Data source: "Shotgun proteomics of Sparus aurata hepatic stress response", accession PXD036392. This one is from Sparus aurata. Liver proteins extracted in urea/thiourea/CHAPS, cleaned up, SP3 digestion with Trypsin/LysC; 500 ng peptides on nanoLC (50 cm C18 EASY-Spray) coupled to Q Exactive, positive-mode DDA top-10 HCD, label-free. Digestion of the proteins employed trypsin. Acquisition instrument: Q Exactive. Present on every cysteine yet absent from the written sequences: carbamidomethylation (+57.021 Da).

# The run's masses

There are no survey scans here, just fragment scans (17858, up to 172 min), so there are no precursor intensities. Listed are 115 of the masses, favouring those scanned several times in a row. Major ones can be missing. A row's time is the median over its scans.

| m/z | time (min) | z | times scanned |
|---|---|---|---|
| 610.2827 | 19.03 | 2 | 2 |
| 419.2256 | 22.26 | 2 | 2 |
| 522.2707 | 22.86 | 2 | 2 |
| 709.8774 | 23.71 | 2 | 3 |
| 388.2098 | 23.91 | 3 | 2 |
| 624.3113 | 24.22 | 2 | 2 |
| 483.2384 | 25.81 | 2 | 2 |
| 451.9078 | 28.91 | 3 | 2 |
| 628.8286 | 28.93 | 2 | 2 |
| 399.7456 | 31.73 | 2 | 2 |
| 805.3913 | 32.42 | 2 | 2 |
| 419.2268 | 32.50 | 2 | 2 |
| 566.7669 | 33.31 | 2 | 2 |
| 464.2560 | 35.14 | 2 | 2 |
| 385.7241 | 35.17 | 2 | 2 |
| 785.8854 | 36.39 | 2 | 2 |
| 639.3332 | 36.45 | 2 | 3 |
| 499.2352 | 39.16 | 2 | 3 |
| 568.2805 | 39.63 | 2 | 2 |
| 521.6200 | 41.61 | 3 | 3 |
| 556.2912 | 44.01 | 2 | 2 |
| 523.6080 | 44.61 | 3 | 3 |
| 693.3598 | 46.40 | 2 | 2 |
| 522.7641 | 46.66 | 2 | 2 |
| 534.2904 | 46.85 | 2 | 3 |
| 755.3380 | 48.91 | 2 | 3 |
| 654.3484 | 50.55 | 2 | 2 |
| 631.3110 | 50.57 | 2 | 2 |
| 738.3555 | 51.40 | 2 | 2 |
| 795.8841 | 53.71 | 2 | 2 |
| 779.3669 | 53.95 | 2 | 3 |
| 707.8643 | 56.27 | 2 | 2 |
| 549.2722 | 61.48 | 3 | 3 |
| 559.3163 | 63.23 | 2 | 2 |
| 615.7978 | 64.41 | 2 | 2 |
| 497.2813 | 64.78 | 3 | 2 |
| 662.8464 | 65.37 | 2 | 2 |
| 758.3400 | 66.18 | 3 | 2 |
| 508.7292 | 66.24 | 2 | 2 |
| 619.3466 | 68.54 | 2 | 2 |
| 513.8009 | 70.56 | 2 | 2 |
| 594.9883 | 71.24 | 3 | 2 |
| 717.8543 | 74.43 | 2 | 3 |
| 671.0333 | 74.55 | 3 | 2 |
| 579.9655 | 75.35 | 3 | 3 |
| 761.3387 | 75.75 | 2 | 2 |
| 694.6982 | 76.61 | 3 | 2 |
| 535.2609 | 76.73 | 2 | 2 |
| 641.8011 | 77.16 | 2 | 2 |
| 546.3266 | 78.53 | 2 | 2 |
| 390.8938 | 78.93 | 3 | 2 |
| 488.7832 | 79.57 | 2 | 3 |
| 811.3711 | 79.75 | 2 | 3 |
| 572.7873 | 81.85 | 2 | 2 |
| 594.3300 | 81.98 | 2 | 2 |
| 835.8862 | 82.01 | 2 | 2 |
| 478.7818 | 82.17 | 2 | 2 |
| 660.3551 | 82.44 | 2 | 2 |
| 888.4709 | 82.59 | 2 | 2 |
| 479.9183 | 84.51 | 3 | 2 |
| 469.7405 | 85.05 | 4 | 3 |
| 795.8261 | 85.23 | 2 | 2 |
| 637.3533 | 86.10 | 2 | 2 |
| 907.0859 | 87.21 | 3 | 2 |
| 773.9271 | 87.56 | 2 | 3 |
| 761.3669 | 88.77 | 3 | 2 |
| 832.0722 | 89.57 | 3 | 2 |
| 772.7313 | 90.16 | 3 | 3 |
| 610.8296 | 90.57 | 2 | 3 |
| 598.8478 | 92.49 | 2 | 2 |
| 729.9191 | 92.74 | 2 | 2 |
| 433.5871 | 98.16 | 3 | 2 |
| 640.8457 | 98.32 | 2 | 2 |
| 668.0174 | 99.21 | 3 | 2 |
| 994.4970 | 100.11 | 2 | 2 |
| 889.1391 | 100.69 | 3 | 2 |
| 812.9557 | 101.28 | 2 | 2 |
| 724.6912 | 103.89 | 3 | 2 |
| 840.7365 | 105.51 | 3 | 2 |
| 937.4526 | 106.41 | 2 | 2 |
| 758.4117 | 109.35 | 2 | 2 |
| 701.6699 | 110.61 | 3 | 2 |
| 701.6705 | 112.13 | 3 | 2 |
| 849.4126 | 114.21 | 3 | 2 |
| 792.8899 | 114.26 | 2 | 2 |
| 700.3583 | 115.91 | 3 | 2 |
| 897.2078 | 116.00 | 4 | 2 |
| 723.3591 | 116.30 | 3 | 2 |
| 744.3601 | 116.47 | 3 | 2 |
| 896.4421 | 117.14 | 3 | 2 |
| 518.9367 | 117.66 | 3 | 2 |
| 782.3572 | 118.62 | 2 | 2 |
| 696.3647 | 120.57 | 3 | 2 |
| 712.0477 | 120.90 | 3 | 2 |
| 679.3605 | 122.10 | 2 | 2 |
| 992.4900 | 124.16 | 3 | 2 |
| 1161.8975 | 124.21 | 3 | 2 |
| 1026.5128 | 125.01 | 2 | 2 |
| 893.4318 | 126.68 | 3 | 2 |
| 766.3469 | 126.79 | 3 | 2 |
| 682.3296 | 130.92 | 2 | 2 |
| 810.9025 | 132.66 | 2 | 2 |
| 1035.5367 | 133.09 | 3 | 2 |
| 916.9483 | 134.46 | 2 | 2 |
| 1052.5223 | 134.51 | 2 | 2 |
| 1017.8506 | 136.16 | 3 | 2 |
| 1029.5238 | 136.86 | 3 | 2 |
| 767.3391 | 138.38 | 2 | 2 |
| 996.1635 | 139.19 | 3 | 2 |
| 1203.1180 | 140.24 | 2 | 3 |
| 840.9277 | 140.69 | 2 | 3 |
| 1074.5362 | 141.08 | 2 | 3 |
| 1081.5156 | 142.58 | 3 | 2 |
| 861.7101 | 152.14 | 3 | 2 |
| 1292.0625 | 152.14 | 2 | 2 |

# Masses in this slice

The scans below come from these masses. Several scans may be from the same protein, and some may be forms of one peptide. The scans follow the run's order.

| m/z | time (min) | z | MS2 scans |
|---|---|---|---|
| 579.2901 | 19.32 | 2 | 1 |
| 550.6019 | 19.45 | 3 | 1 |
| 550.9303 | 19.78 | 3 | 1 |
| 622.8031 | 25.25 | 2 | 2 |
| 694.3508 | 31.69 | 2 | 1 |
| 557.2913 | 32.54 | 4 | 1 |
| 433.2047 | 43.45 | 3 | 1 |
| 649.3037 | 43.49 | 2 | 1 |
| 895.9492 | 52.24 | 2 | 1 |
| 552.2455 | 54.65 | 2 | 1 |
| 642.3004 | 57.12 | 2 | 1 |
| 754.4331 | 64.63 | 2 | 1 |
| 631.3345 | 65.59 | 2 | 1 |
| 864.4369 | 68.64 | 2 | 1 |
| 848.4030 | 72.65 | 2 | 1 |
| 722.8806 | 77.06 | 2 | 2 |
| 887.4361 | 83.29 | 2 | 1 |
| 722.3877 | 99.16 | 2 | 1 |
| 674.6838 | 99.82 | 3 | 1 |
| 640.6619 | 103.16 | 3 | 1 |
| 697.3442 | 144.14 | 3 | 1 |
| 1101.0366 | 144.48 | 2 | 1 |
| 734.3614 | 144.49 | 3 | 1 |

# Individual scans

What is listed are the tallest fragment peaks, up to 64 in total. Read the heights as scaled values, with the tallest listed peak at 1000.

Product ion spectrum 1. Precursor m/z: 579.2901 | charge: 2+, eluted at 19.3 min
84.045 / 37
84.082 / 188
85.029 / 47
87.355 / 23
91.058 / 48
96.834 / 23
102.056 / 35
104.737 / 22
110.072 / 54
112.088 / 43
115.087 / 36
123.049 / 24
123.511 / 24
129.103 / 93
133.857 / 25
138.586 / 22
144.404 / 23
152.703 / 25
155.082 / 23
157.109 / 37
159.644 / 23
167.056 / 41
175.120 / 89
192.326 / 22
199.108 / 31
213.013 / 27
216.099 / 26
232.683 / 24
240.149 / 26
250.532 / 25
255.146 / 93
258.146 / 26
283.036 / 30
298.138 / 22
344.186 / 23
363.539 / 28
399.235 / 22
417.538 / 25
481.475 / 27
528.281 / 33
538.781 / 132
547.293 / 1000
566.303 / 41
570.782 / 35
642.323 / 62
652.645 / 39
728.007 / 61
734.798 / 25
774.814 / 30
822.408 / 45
Candidates, best first:
  RLEENPM[Oxidation]PR, probability 90%
Source protein: Peptidase M20 domain containing 1, tandem duplicate 2 (pm20d1.2, A0A671V7J0)
Assignments: E-H2O immonium (84.045), E immonium (102.056), R-NH3 immonium (112.088), y(1)-H2O (157.109), y(1) (175.120), y(2)-NH3 (255.146), b(3) (399.235), b(4) (528.281), p-CH4SO++ (547.293), y(5)-CH4SO (566.303), p-NH3++ (570.782), b(5) (642.323), b(7)-CH4SO (822.408)

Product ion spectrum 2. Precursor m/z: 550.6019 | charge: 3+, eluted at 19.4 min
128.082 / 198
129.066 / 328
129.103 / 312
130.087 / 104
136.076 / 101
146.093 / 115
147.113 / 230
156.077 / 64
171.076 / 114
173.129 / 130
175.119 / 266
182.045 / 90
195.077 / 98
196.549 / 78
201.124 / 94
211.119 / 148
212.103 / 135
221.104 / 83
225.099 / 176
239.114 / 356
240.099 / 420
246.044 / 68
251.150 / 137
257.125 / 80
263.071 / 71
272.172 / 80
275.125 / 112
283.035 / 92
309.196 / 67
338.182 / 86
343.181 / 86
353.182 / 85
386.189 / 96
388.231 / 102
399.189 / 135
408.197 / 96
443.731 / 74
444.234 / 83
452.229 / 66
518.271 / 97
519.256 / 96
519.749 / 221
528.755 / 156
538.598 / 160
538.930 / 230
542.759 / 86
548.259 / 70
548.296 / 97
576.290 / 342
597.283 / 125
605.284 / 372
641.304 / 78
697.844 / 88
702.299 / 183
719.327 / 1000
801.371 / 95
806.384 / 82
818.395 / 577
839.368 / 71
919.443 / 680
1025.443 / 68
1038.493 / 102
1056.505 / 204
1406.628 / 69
Candidates, best first:
  QQLSHHTVNGCNVR, probability 99%
Source protein: Fumarylacetoacetase (FAH, A0A671THB9)
Assignments: LS-CO internal (173.129), y(1) (175.119), LS internal (201.124), SH internal (225.099), b(2)-H2O (239.114), b(2)-NH3 (240.099), b(2) (257.125), HH internal (275.125), LSH internal (338.182), b(3)-NH3 (353.182), y(3) (388.231), b(7)-NH3++ (408.197), HTVN internal (452.229), y(9)-H2O++ (519.749), y(9)++ (528.755), y(4) (548.259), b(5)-H2O (576.290), y(10)++ (597.283), y(5) (605.284), y(6)-NH3 (702.299), y(6) (719.327), y(7)-NH3 (801.371), y(7) (818.395), y(8) (919.443), y(9)-H2O (1038.493), y(9) (1056.505)

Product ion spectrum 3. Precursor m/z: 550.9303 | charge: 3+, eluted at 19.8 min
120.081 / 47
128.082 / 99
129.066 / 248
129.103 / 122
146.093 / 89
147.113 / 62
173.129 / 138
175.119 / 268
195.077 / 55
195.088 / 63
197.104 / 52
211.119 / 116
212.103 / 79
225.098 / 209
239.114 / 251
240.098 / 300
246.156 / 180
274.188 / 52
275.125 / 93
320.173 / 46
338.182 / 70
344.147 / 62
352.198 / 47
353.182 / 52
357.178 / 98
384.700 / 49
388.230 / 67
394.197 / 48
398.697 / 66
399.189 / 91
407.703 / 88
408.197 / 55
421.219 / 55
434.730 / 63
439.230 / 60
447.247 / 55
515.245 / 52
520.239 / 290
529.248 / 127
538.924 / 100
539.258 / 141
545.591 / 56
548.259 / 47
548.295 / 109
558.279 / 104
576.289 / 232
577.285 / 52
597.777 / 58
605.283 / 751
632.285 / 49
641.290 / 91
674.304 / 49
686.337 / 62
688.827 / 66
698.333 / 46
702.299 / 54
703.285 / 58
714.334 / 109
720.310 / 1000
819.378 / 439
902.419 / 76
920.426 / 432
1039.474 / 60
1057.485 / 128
Relative to scan 2, this peptide measures about 0.99 Da heavier. The peaks in common include scan 2's y(1), y(3), y(4) and y(5). Moved by the same mass, divided by the ion's charge: scan 2's y(6) to 720.310, y(7) to 819.378, y(8) to 920.426, y(9) to 1057.485, y(9)++ to 529.248.
Candidates, best first:
  QQLSHHTVN[Deamidated]GCNVR, probability 99%
Source protein: Fumarylacetoacetase (FAH, A0A671THB9)
Assignments: y(1) (175.119), SH-CO internal (197.104), SH internal (225.098), b(2)-H2O (239.114), b(2)-NH3 (240.098), y(2) (274.188), HH internal (275.125), LSH-H2O internal (320.173), LSH internal (338.182), b(3)-H2O (352.198), b(3)-NH3 (353.182), b(6)-H2O++ (357.178), y(3) (388.230), b(7)-H2O++ (407.703), b(7)-NH3++ (408.197), b(4)-H2O (439.230), b(9)-NH3++ (515.245), y(9)-H2O++ (520.239), y(9)++ (529.248), y(4) (548.259), b(5)-H2O (576.289), y(10)++ (597.777), y(5) (605.283), b(11)++ (632.285), y(11)++ (641.290), y(12)-H2O++ (688.827), y(6)-NH3 (703.285), b(6)-NH3 (714.334), y(6) (720.310), y(7) (819.378), y(8)-H2O (902.419), y(8) (920.426), y(9)-H2O (1039.474), y(9) (1057.485)

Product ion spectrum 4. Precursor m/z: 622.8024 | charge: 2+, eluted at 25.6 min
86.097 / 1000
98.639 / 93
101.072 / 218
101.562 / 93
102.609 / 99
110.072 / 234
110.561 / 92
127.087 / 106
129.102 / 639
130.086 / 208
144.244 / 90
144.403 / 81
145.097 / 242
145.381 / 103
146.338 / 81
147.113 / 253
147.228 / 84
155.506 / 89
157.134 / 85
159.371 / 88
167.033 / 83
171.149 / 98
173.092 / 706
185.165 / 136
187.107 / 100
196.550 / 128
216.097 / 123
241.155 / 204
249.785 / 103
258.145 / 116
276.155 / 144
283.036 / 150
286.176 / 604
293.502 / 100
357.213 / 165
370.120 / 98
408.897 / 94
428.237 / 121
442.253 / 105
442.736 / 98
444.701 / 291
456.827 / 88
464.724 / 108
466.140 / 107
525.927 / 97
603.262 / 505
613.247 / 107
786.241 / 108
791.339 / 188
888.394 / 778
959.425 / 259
Candidates, best first:
  TAIAPSTPDDEK, probability 99%
Source protein: Scinderin like b (scinlb, A0A671XSL8)
Assignments: L/I immonium (86.097), y(1)-H2O (129.102), y(1)-NH3 (130.086), a(2) (145.097), y(1) (147.113), b(2) (173.092), y(2)-H2O (258.145), y(2) (276.155), b(3) (286.176), b(4) (357.213), y(8)++ (444.701), y(5) (603.262), PSTPDD internal (613.247), y(7) (791.339), y(8) (888.394), y(9) (959.425)

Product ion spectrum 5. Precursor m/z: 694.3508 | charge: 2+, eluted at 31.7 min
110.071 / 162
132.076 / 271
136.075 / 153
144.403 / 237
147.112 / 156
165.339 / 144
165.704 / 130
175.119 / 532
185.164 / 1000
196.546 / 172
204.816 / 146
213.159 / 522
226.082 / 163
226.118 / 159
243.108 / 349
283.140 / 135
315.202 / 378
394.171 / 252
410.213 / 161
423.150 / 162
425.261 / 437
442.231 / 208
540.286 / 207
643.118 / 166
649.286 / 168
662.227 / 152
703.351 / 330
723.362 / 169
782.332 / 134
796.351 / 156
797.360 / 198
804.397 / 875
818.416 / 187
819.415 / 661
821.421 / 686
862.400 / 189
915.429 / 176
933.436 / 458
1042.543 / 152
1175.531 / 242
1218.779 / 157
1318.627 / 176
Candidates, best first:
  VINQETYDHIR, probability 99%
Source protein: PYD and CARD domain containing (LOC115567534, A0A671Y314)
Assignments: H immonium (110.071), Y immonium (136.075), y(1) (175.119), a(2) (185.164), b(2) (213.159), NQ internal (243.108), y(3) (425.261), y(4) (540.286), y(5) (703.351), y(6) (804.397), y(7)-H2O (915.429), y(7) (933.436), y(9) (1175.531)

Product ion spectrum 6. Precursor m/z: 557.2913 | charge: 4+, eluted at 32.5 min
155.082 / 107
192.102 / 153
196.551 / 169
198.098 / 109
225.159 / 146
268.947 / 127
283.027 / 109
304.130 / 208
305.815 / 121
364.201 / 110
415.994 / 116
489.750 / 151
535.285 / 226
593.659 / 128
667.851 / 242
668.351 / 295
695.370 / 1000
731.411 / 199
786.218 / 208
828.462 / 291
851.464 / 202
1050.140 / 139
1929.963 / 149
Candidates, best first:
  RPSGQM[Oxidation]RPDQTKPPVFGPSK, probability 60%
Source protein: Fumarylacetoacetase (FAH, A0A671THB9), if the peptide is right
Assignments: y(5) (535.285), y(7) (731.411), y(8) (828.462)

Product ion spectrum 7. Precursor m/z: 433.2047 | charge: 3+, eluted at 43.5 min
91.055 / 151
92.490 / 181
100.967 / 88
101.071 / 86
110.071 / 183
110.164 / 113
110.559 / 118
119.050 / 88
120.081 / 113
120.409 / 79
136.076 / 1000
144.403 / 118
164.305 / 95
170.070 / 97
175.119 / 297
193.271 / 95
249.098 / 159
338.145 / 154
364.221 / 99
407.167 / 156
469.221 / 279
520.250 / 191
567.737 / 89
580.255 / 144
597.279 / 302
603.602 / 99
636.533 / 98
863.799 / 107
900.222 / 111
Candidates, best first:
  EHASIYQMYR, probability 90%
Source protein: Zgc:162396 (zgc:162396, A0A671VYS5)
Assignments: Q immonium (101.071), H immonium (110.071), Y immonium (136.076), y(1) (175.119), b(2)-H2O (249.098), b(3) (338.145), b(4)-H2O (407.167), y(3) (469.221), b(5)-H2O (520.250), y(4)-NH3 (580.255), y(4) (597.279)

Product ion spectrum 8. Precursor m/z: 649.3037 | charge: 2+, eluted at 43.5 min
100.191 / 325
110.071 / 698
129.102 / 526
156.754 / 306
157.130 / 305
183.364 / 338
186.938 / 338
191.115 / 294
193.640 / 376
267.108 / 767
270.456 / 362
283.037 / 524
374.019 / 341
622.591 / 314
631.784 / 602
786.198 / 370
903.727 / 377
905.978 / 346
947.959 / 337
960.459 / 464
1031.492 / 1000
Candidates, best first:
  EHASIYQMYR, probability 60%
Source protein: Zgc:162396 (zgc:162396, A0A671VYS5), if the peptide is right
Assignments: H immonium (110.071), b(2) (267.108), y(7) (960.459), y(8) (1031.492)

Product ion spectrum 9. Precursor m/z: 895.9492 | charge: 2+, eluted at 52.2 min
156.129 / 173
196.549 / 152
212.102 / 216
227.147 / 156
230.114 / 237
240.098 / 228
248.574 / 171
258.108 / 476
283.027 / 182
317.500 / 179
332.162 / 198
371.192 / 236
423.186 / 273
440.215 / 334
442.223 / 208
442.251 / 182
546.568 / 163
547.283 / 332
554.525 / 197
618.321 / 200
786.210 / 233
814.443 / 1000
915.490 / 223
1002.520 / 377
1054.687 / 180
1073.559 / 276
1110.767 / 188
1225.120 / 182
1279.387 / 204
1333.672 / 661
Candidates, best first:
  QELSPYASTPVAASQNK, probability 99%
Source protein: Zgc:162396 (zgc:162396, A0A671VYS5)
Assignments: a(2) (230.114), b(2)-H2O (240.098), b(2) (258.108), PYA internal (332.162), b(3) (371.192), YAST internal (423.186), b(4)-H2O (440.215), y(5) (547.283), y(6) (618.321), y(8) (814.443), y(9) (915.490), y(10) (1002.520), y(11) (1073.559), y(13) (1333.672)

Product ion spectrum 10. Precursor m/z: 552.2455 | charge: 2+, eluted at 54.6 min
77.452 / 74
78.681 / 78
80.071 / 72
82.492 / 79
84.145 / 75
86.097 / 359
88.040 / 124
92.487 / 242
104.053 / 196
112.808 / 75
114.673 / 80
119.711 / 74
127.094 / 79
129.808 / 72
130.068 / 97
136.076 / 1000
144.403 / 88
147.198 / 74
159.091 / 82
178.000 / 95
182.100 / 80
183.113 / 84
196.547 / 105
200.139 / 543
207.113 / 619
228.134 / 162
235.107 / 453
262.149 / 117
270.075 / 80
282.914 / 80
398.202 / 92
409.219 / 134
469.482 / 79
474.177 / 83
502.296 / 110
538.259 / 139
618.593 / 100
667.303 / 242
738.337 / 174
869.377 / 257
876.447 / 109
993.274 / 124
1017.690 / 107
Candidates, best first:
  YAMAEEFSR, probability 99%
Source protein: Protein disulfide-isomerase (PDIA3, A0A671XUZ4)
Assignments: M immonium (104.053), Y immonium (136.076), a(2) (207.113), b(2) (235.107), y(2) (262.149), y(3) (409.219), y(4) (538.259), y(5) (667.303), y(6) (738.337), y(7) (869.377)

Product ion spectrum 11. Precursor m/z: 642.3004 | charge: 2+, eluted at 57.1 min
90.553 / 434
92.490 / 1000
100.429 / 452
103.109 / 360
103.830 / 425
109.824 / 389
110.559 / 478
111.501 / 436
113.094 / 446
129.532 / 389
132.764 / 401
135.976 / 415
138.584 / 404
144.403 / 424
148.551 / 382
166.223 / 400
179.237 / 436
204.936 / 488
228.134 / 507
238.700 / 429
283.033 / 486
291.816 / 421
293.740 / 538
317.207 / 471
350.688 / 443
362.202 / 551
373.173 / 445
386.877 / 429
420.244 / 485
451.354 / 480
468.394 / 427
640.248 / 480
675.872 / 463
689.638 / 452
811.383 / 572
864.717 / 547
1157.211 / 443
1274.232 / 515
Candidates, best first:
  LNNMFEDSSVK, probability 90%
Source protein: Protein disulfide-isomerase (PDIA3, A0A671XUZ4)
Assignments: b(2) (228.134), y(4) (420.244), y(7) (811.383)

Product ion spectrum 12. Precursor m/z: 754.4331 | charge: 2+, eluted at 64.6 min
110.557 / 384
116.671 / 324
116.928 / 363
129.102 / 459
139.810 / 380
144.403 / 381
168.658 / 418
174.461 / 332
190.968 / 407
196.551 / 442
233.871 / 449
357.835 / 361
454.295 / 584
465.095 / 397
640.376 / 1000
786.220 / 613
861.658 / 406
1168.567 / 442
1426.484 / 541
Candidates, best first: not identified

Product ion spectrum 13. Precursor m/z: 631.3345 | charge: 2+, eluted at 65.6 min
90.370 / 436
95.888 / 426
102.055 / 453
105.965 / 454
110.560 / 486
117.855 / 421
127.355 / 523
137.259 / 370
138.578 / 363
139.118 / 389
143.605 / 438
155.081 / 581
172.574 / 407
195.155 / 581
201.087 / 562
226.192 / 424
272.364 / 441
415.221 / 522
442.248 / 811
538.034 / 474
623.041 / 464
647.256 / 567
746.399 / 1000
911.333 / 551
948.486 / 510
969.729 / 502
Candidates, best first:
  EALTTSELIER, probability 90%
Source protein: Metalloendopeptidase (LOC115586111, A0A671X9Q6)
Assignments: a(1) (102.055), b(2) (201.087), b(4) (415.221), y(6) (746.399), y(8) (948.486)

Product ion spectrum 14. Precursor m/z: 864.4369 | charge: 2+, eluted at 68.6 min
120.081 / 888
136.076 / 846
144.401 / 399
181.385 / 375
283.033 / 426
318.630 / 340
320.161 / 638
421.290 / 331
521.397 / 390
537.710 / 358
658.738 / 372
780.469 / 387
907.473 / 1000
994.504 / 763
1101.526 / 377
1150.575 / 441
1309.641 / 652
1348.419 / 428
Candidates, best first:
  TAFVTDVSPSSVTTTSK, probability 90%
Source protein: a variant or close relative of Zgc:171452 (A0A671YRD9)
Assignments: F immonium (120.081), b(3) (320.161), y(9) (907.473), y(10) (994.504), y(13) (1309.641)

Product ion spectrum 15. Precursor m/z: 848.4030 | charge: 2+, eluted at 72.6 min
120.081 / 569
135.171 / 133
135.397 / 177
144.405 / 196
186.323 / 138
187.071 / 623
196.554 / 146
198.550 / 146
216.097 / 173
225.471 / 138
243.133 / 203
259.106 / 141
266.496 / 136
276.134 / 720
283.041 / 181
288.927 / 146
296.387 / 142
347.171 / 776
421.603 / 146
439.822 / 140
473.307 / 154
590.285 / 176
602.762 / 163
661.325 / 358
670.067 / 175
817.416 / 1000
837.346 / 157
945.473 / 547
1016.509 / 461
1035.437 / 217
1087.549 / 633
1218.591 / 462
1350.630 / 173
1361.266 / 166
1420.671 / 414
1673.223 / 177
Candidates, best first:
  FQAMMAAQGVANETAR, probability 75%
Assignments: F immonium (120.081), b(2)-NH3 (259.106), b(2) (276.134), b(3) (347.171), y(5) (590.285), y(6) (661.325), y(8) (817.416), y(9) (945.473), y(10) (1016.509), y(11) (1087.549), y(12) (1218.591), y(14) (1420.671)

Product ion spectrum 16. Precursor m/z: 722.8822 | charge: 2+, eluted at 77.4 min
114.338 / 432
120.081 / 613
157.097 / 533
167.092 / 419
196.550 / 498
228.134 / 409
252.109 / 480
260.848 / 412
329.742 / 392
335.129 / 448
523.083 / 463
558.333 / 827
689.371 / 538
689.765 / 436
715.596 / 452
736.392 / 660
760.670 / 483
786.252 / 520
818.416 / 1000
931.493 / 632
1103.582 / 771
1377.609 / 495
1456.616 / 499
Candidates, best first:
  VGGQTALEMGLVNR, probability 90%
Source protein: Enoyl CoA hydratase domain containing 2 (ECHDC2, A0A671VB09)
Assignments: b(2) (157.097), y(5) (558.333), y(6) (689.371), y(7) (818.416), y(8) (931.493), y(10) (1103.582)

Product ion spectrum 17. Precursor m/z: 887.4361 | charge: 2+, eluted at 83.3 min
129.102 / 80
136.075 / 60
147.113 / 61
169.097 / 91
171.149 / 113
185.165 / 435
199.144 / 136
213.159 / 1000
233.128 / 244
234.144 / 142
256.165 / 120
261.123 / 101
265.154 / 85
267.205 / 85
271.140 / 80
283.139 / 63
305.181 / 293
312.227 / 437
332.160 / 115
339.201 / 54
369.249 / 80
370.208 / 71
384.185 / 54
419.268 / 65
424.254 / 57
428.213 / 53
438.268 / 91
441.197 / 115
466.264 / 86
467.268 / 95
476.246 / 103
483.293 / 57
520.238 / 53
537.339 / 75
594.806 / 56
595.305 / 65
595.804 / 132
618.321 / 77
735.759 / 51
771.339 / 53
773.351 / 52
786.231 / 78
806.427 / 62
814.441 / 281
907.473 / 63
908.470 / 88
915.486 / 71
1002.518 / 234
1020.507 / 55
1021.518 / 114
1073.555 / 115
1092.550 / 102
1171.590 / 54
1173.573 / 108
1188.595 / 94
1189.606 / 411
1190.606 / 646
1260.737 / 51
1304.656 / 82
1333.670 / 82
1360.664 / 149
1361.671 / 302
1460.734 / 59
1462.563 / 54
Relative to scan 9, this peptide measures about 17.03 Da lighter. Shared peaks include that scan's y(6), y(8), y(9), y(10), y(11) and y(13).
Candidates, best first:
  [Gln->pyro-Glu]-QELSPYASTPVAASQNK, probability 90%
Source protein: Zgc:162396 (zgc:162396, A0A671VYS5)
Assignments: y(1)-H2O (129.102), Y immonium (136.075), y(1) (147.113), b(4) (441.197), y(4) (476.246), b(5)-H2O (520.238), y(6) (618.321), y(8) (814.441), y(9) (915.486), y(10) (1002.518), y(11) (1073.555), y(13) (1333.670)

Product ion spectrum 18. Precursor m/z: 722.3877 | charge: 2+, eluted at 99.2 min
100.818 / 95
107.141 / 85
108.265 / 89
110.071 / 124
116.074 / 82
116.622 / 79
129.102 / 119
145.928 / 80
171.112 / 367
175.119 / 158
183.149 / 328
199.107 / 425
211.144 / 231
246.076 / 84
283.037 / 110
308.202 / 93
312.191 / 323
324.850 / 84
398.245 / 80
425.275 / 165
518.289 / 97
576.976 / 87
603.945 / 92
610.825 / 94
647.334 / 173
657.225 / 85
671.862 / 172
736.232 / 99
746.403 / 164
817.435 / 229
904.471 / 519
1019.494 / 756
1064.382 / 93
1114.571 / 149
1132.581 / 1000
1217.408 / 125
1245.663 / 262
Candidates, best first:
  TPILDSAVEETLR, probability 99%
Source protein: Cytochrome P450 family 8 subfamily B member 1, tandem duplicate 3 (CYP8B1, A0A671Y8T3)
Assignments: a(2) (171.112), y(1) (175.119), PI-CO internal (183.149), b(2) (199.107), PI internal (211.144), b(3) (312.191), b(4) (425.275), y(4) (518.289), y(5) (647.334), y(12)++ (671.862), y(6) (746.403), y(7) (817.435), y(8) (904.471), y(9) (1019.494), y(10)-H2O (1114.571), y(10) (1132.581), y(11) (1245.663)

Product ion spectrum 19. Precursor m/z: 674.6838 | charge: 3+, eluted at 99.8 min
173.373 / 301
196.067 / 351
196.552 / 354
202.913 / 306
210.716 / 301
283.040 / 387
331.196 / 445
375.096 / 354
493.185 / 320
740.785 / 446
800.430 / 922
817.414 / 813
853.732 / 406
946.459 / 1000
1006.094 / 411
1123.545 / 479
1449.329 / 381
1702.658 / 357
Candidates, best first:
  RPVTFTDEIYPVCLPSK, probability 90%
Source protein: Prothrombin (f2, A0A671UFW5)
Assignments: y(3) (331.196), y(7) (800.430), b(7) (817.414), b(8) (946.459)

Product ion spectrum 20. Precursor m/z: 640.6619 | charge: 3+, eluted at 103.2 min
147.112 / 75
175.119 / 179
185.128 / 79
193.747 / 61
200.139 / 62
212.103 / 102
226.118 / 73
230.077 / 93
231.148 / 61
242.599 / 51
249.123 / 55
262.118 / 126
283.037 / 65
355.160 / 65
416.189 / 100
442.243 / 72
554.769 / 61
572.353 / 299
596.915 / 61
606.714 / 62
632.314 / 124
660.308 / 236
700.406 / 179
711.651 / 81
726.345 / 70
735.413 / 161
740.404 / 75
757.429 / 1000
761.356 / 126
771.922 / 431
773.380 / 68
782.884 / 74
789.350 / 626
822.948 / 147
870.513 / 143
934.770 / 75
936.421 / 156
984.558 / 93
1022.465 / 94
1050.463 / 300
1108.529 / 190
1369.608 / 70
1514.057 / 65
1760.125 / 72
Candidates, best first:
  DRGSPFEFNIGQGQVIR, probability 99%
Source protein: peptidylprolyl isomerase (LOC115572251, A0A671TUY9)
Assignments: y(1) (175.119), FN internal (262.118), b(4) (416.189), y(5) (572.353), a(6) (632.314), b(6) (660.308), y(6) (700.406), y(7)-NH3 (740.404), y(7) (757.429), a(7) (761.356), b(7) (789.350), y(8) (870.513), b(8) (936.421), y(9) (984.558), a(9) (1022.465), b(9) (1050.463)

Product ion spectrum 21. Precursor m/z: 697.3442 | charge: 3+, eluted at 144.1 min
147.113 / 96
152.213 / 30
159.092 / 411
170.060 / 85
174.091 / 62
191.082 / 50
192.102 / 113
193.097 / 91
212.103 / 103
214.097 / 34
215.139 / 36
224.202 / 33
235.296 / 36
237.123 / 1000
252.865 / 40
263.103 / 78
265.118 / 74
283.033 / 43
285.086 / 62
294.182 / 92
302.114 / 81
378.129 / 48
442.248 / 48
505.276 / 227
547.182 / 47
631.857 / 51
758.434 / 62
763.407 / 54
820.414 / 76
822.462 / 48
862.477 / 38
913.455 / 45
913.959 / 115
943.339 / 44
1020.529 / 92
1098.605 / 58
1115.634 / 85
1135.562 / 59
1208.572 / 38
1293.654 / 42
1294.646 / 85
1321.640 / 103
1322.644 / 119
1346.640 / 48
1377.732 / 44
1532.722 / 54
Candidates, best first:
  TYWDFDFPRPFLPNFK, probability 99%
Source protein: UDP-glucuronosyltransferase (LOC115582280, A0A671U3P6)
Assignments: y(1) (147.113), W immonium (159.092), PN internal (212.103), a(2) (237.123), DF internal (263.103), b(2) (265.118), y(2) (294.182), WD internal (302.114), DFD internal (378.129), y(4) (505.276), y(10)++ (631.857), y(13)++ (820.414), y(7) (862.477), y(14)++ (913.455), y(9)-NH3 (1098.605), y(9) (1115.634), y(11) (1377.732)

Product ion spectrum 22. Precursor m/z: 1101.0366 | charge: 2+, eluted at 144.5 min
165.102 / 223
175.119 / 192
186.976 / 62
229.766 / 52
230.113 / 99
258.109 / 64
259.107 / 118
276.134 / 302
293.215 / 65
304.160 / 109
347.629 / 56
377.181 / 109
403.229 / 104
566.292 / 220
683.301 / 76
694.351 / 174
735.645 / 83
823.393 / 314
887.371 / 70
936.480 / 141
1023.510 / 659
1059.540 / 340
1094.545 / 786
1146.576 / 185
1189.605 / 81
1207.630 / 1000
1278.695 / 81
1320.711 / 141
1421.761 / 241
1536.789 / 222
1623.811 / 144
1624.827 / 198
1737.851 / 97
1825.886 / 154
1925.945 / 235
Candidates, best first:
  FQTSNSDTILASLEQYVER, probability 99%
Source protein: Endoplasmin (HSP90B1, A0A671XH81)
Assignments: y(1) (175.119), QT internal (230.113), EQ internal (258.109), b(2)-NH3 (259.107), b(2) (276.134), y(2) (304.160), b(3) (377.181), y(3) (403.229), y(4) (566.292), y(5) (694.351), y(6) (823.393), y(7) (936.480), y(8) (1023.510), y(9) (1094.545), y(10) (1207.630), y(11) (1320.711), y(12) (1421.761), y(13) (1536.789), y(14) (1623.811), y(14) 13C (1624.827), y(15) (1737.851), y(17) (1925.945)

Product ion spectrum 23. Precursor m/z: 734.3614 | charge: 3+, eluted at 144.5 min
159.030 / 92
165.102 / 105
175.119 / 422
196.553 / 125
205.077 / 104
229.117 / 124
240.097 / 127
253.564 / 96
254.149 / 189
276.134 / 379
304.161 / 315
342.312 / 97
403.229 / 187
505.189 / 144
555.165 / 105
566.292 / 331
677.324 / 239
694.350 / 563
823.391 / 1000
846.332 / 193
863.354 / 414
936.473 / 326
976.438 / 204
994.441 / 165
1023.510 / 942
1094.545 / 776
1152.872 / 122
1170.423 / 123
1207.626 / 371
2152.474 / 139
Same neutral mass as scan 22, in a different charge state and at about the same time. Recurring here: that scan's y(3), y(4), y(5), y(6), y(7), y(8), y(9) and y(10).
Candidates, best first:
  FQTSNSDTILASLEQYVER, probability 99%
Source protein: Endoplasmin (HSP90B1, A0A671XH81)
Assignments: y(1) (175.119), VE internal (229.117), b(2) (276.134), y(2) (304.161), y(3) (403.229), y(4) (566.292), y(5)-NH3 (677.324), y(5) (694.350), y(6) (823.391), b(8)-H2O (863.354), y(7) (936.473), b(9)-H2O (976.438), b(9) (994.441), y(8) (1023.510), y(9) (1094.545), y(10) (1207.626)

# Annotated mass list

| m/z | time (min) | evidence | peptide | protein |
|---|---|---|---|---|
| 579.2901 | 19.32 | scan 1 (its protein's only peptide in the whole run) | RLEENPM[Oxidation]PR | pm20d1.2 (rests on one peptide) |
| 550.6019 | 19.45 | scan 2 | QQLSHHTVNGCNVR | FAH |
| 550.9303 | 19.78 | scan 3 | QQLSHHTVN[Deamidated]GCNVR | FAH |
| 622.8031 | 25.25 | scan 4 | TAIAPSTPDDEK | scinlb |
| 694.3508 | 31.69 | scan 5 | VINQETYDHIR | PYD and CARD domain containing (A0A671Y314) |
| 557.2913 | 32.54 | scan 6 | RPSGQM[Oxidation]RPDQTKPPVFGPSK (uncertain) | FAH, if the peptide is right |
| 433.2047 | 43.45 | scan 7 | EHASIYQMYR | Zgc:162396 (A0A671VYS5) |
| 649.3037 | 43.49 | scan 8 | EHASIYQMYR (uncertain) | Zgc:162396 (A0A671VYS5), if the peptide is right |
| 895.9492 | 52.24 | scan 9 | QELSPYASTPVAASQNK | Zgc:162396 (A0A671VYS5) |
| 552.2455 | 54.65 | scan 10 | YAMAEEFSR | PDIA3 |
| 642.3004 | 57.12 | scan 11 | LNNMFEDSSVK | PDIA3 |
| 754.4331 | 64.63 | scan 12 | not assigned | - |
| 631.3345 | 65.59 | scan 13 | EALTTSELIER | Metalloendopeptidase (A0A671X9Q6) |
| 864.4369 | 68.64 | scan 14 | TAFVTDVSPSSVTTTSK | a variant or close relative of Zgc:171452 (A0A671YRD9) |
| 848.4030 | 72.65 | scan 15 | FQAMMAAQGVANETAR (uncertain) | - |
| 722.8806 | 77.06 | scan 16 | VGGQTALEMGLVNR | ECHDC2 |
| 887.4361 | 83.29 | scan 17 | [Gln->pyro-Glu]-QELSPYASTPVAASQNK | Zgc:162396 (A0A671VYS5) |
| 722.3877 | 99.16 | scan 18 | TPILDSAVEETLR | CYP8B1 |
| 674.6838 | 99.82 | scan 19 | RPVTFTDEIYPVCLPSK | Prothrombin (A0A671UFW5) |
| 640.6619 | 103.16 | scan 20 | DRGSPFEFNIGQGQVIR | peptidylprolyl isomerase (A0A671TUY9) |
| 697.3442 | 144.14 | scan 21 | TYWDFDFPRPFLPNFK | UDP-glucuronosyltransferase (A0A671U3P6) |
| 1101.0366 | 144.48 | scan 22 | FQTSNSDTILASLEQYVER | HSP90B1 |
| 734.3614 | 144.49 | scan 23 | FQTSNSDTILASLEQYVER | HSP90B1 |

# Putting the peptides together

- Scans 7, 9 and 17: 2 peptides of Zgc:162396 (zgc:162396, A0A671VYS5). These scans cover residues 10-19 and 166-182 of its 272 residues. Scan 8 may belong here too.
- Scans 10 and 11: 2 peptides of Protein disulfide-isomerase (PDIA3, A0A671XUZ4). These scans cover residues 204-214 and 329-337 of its 504 residues.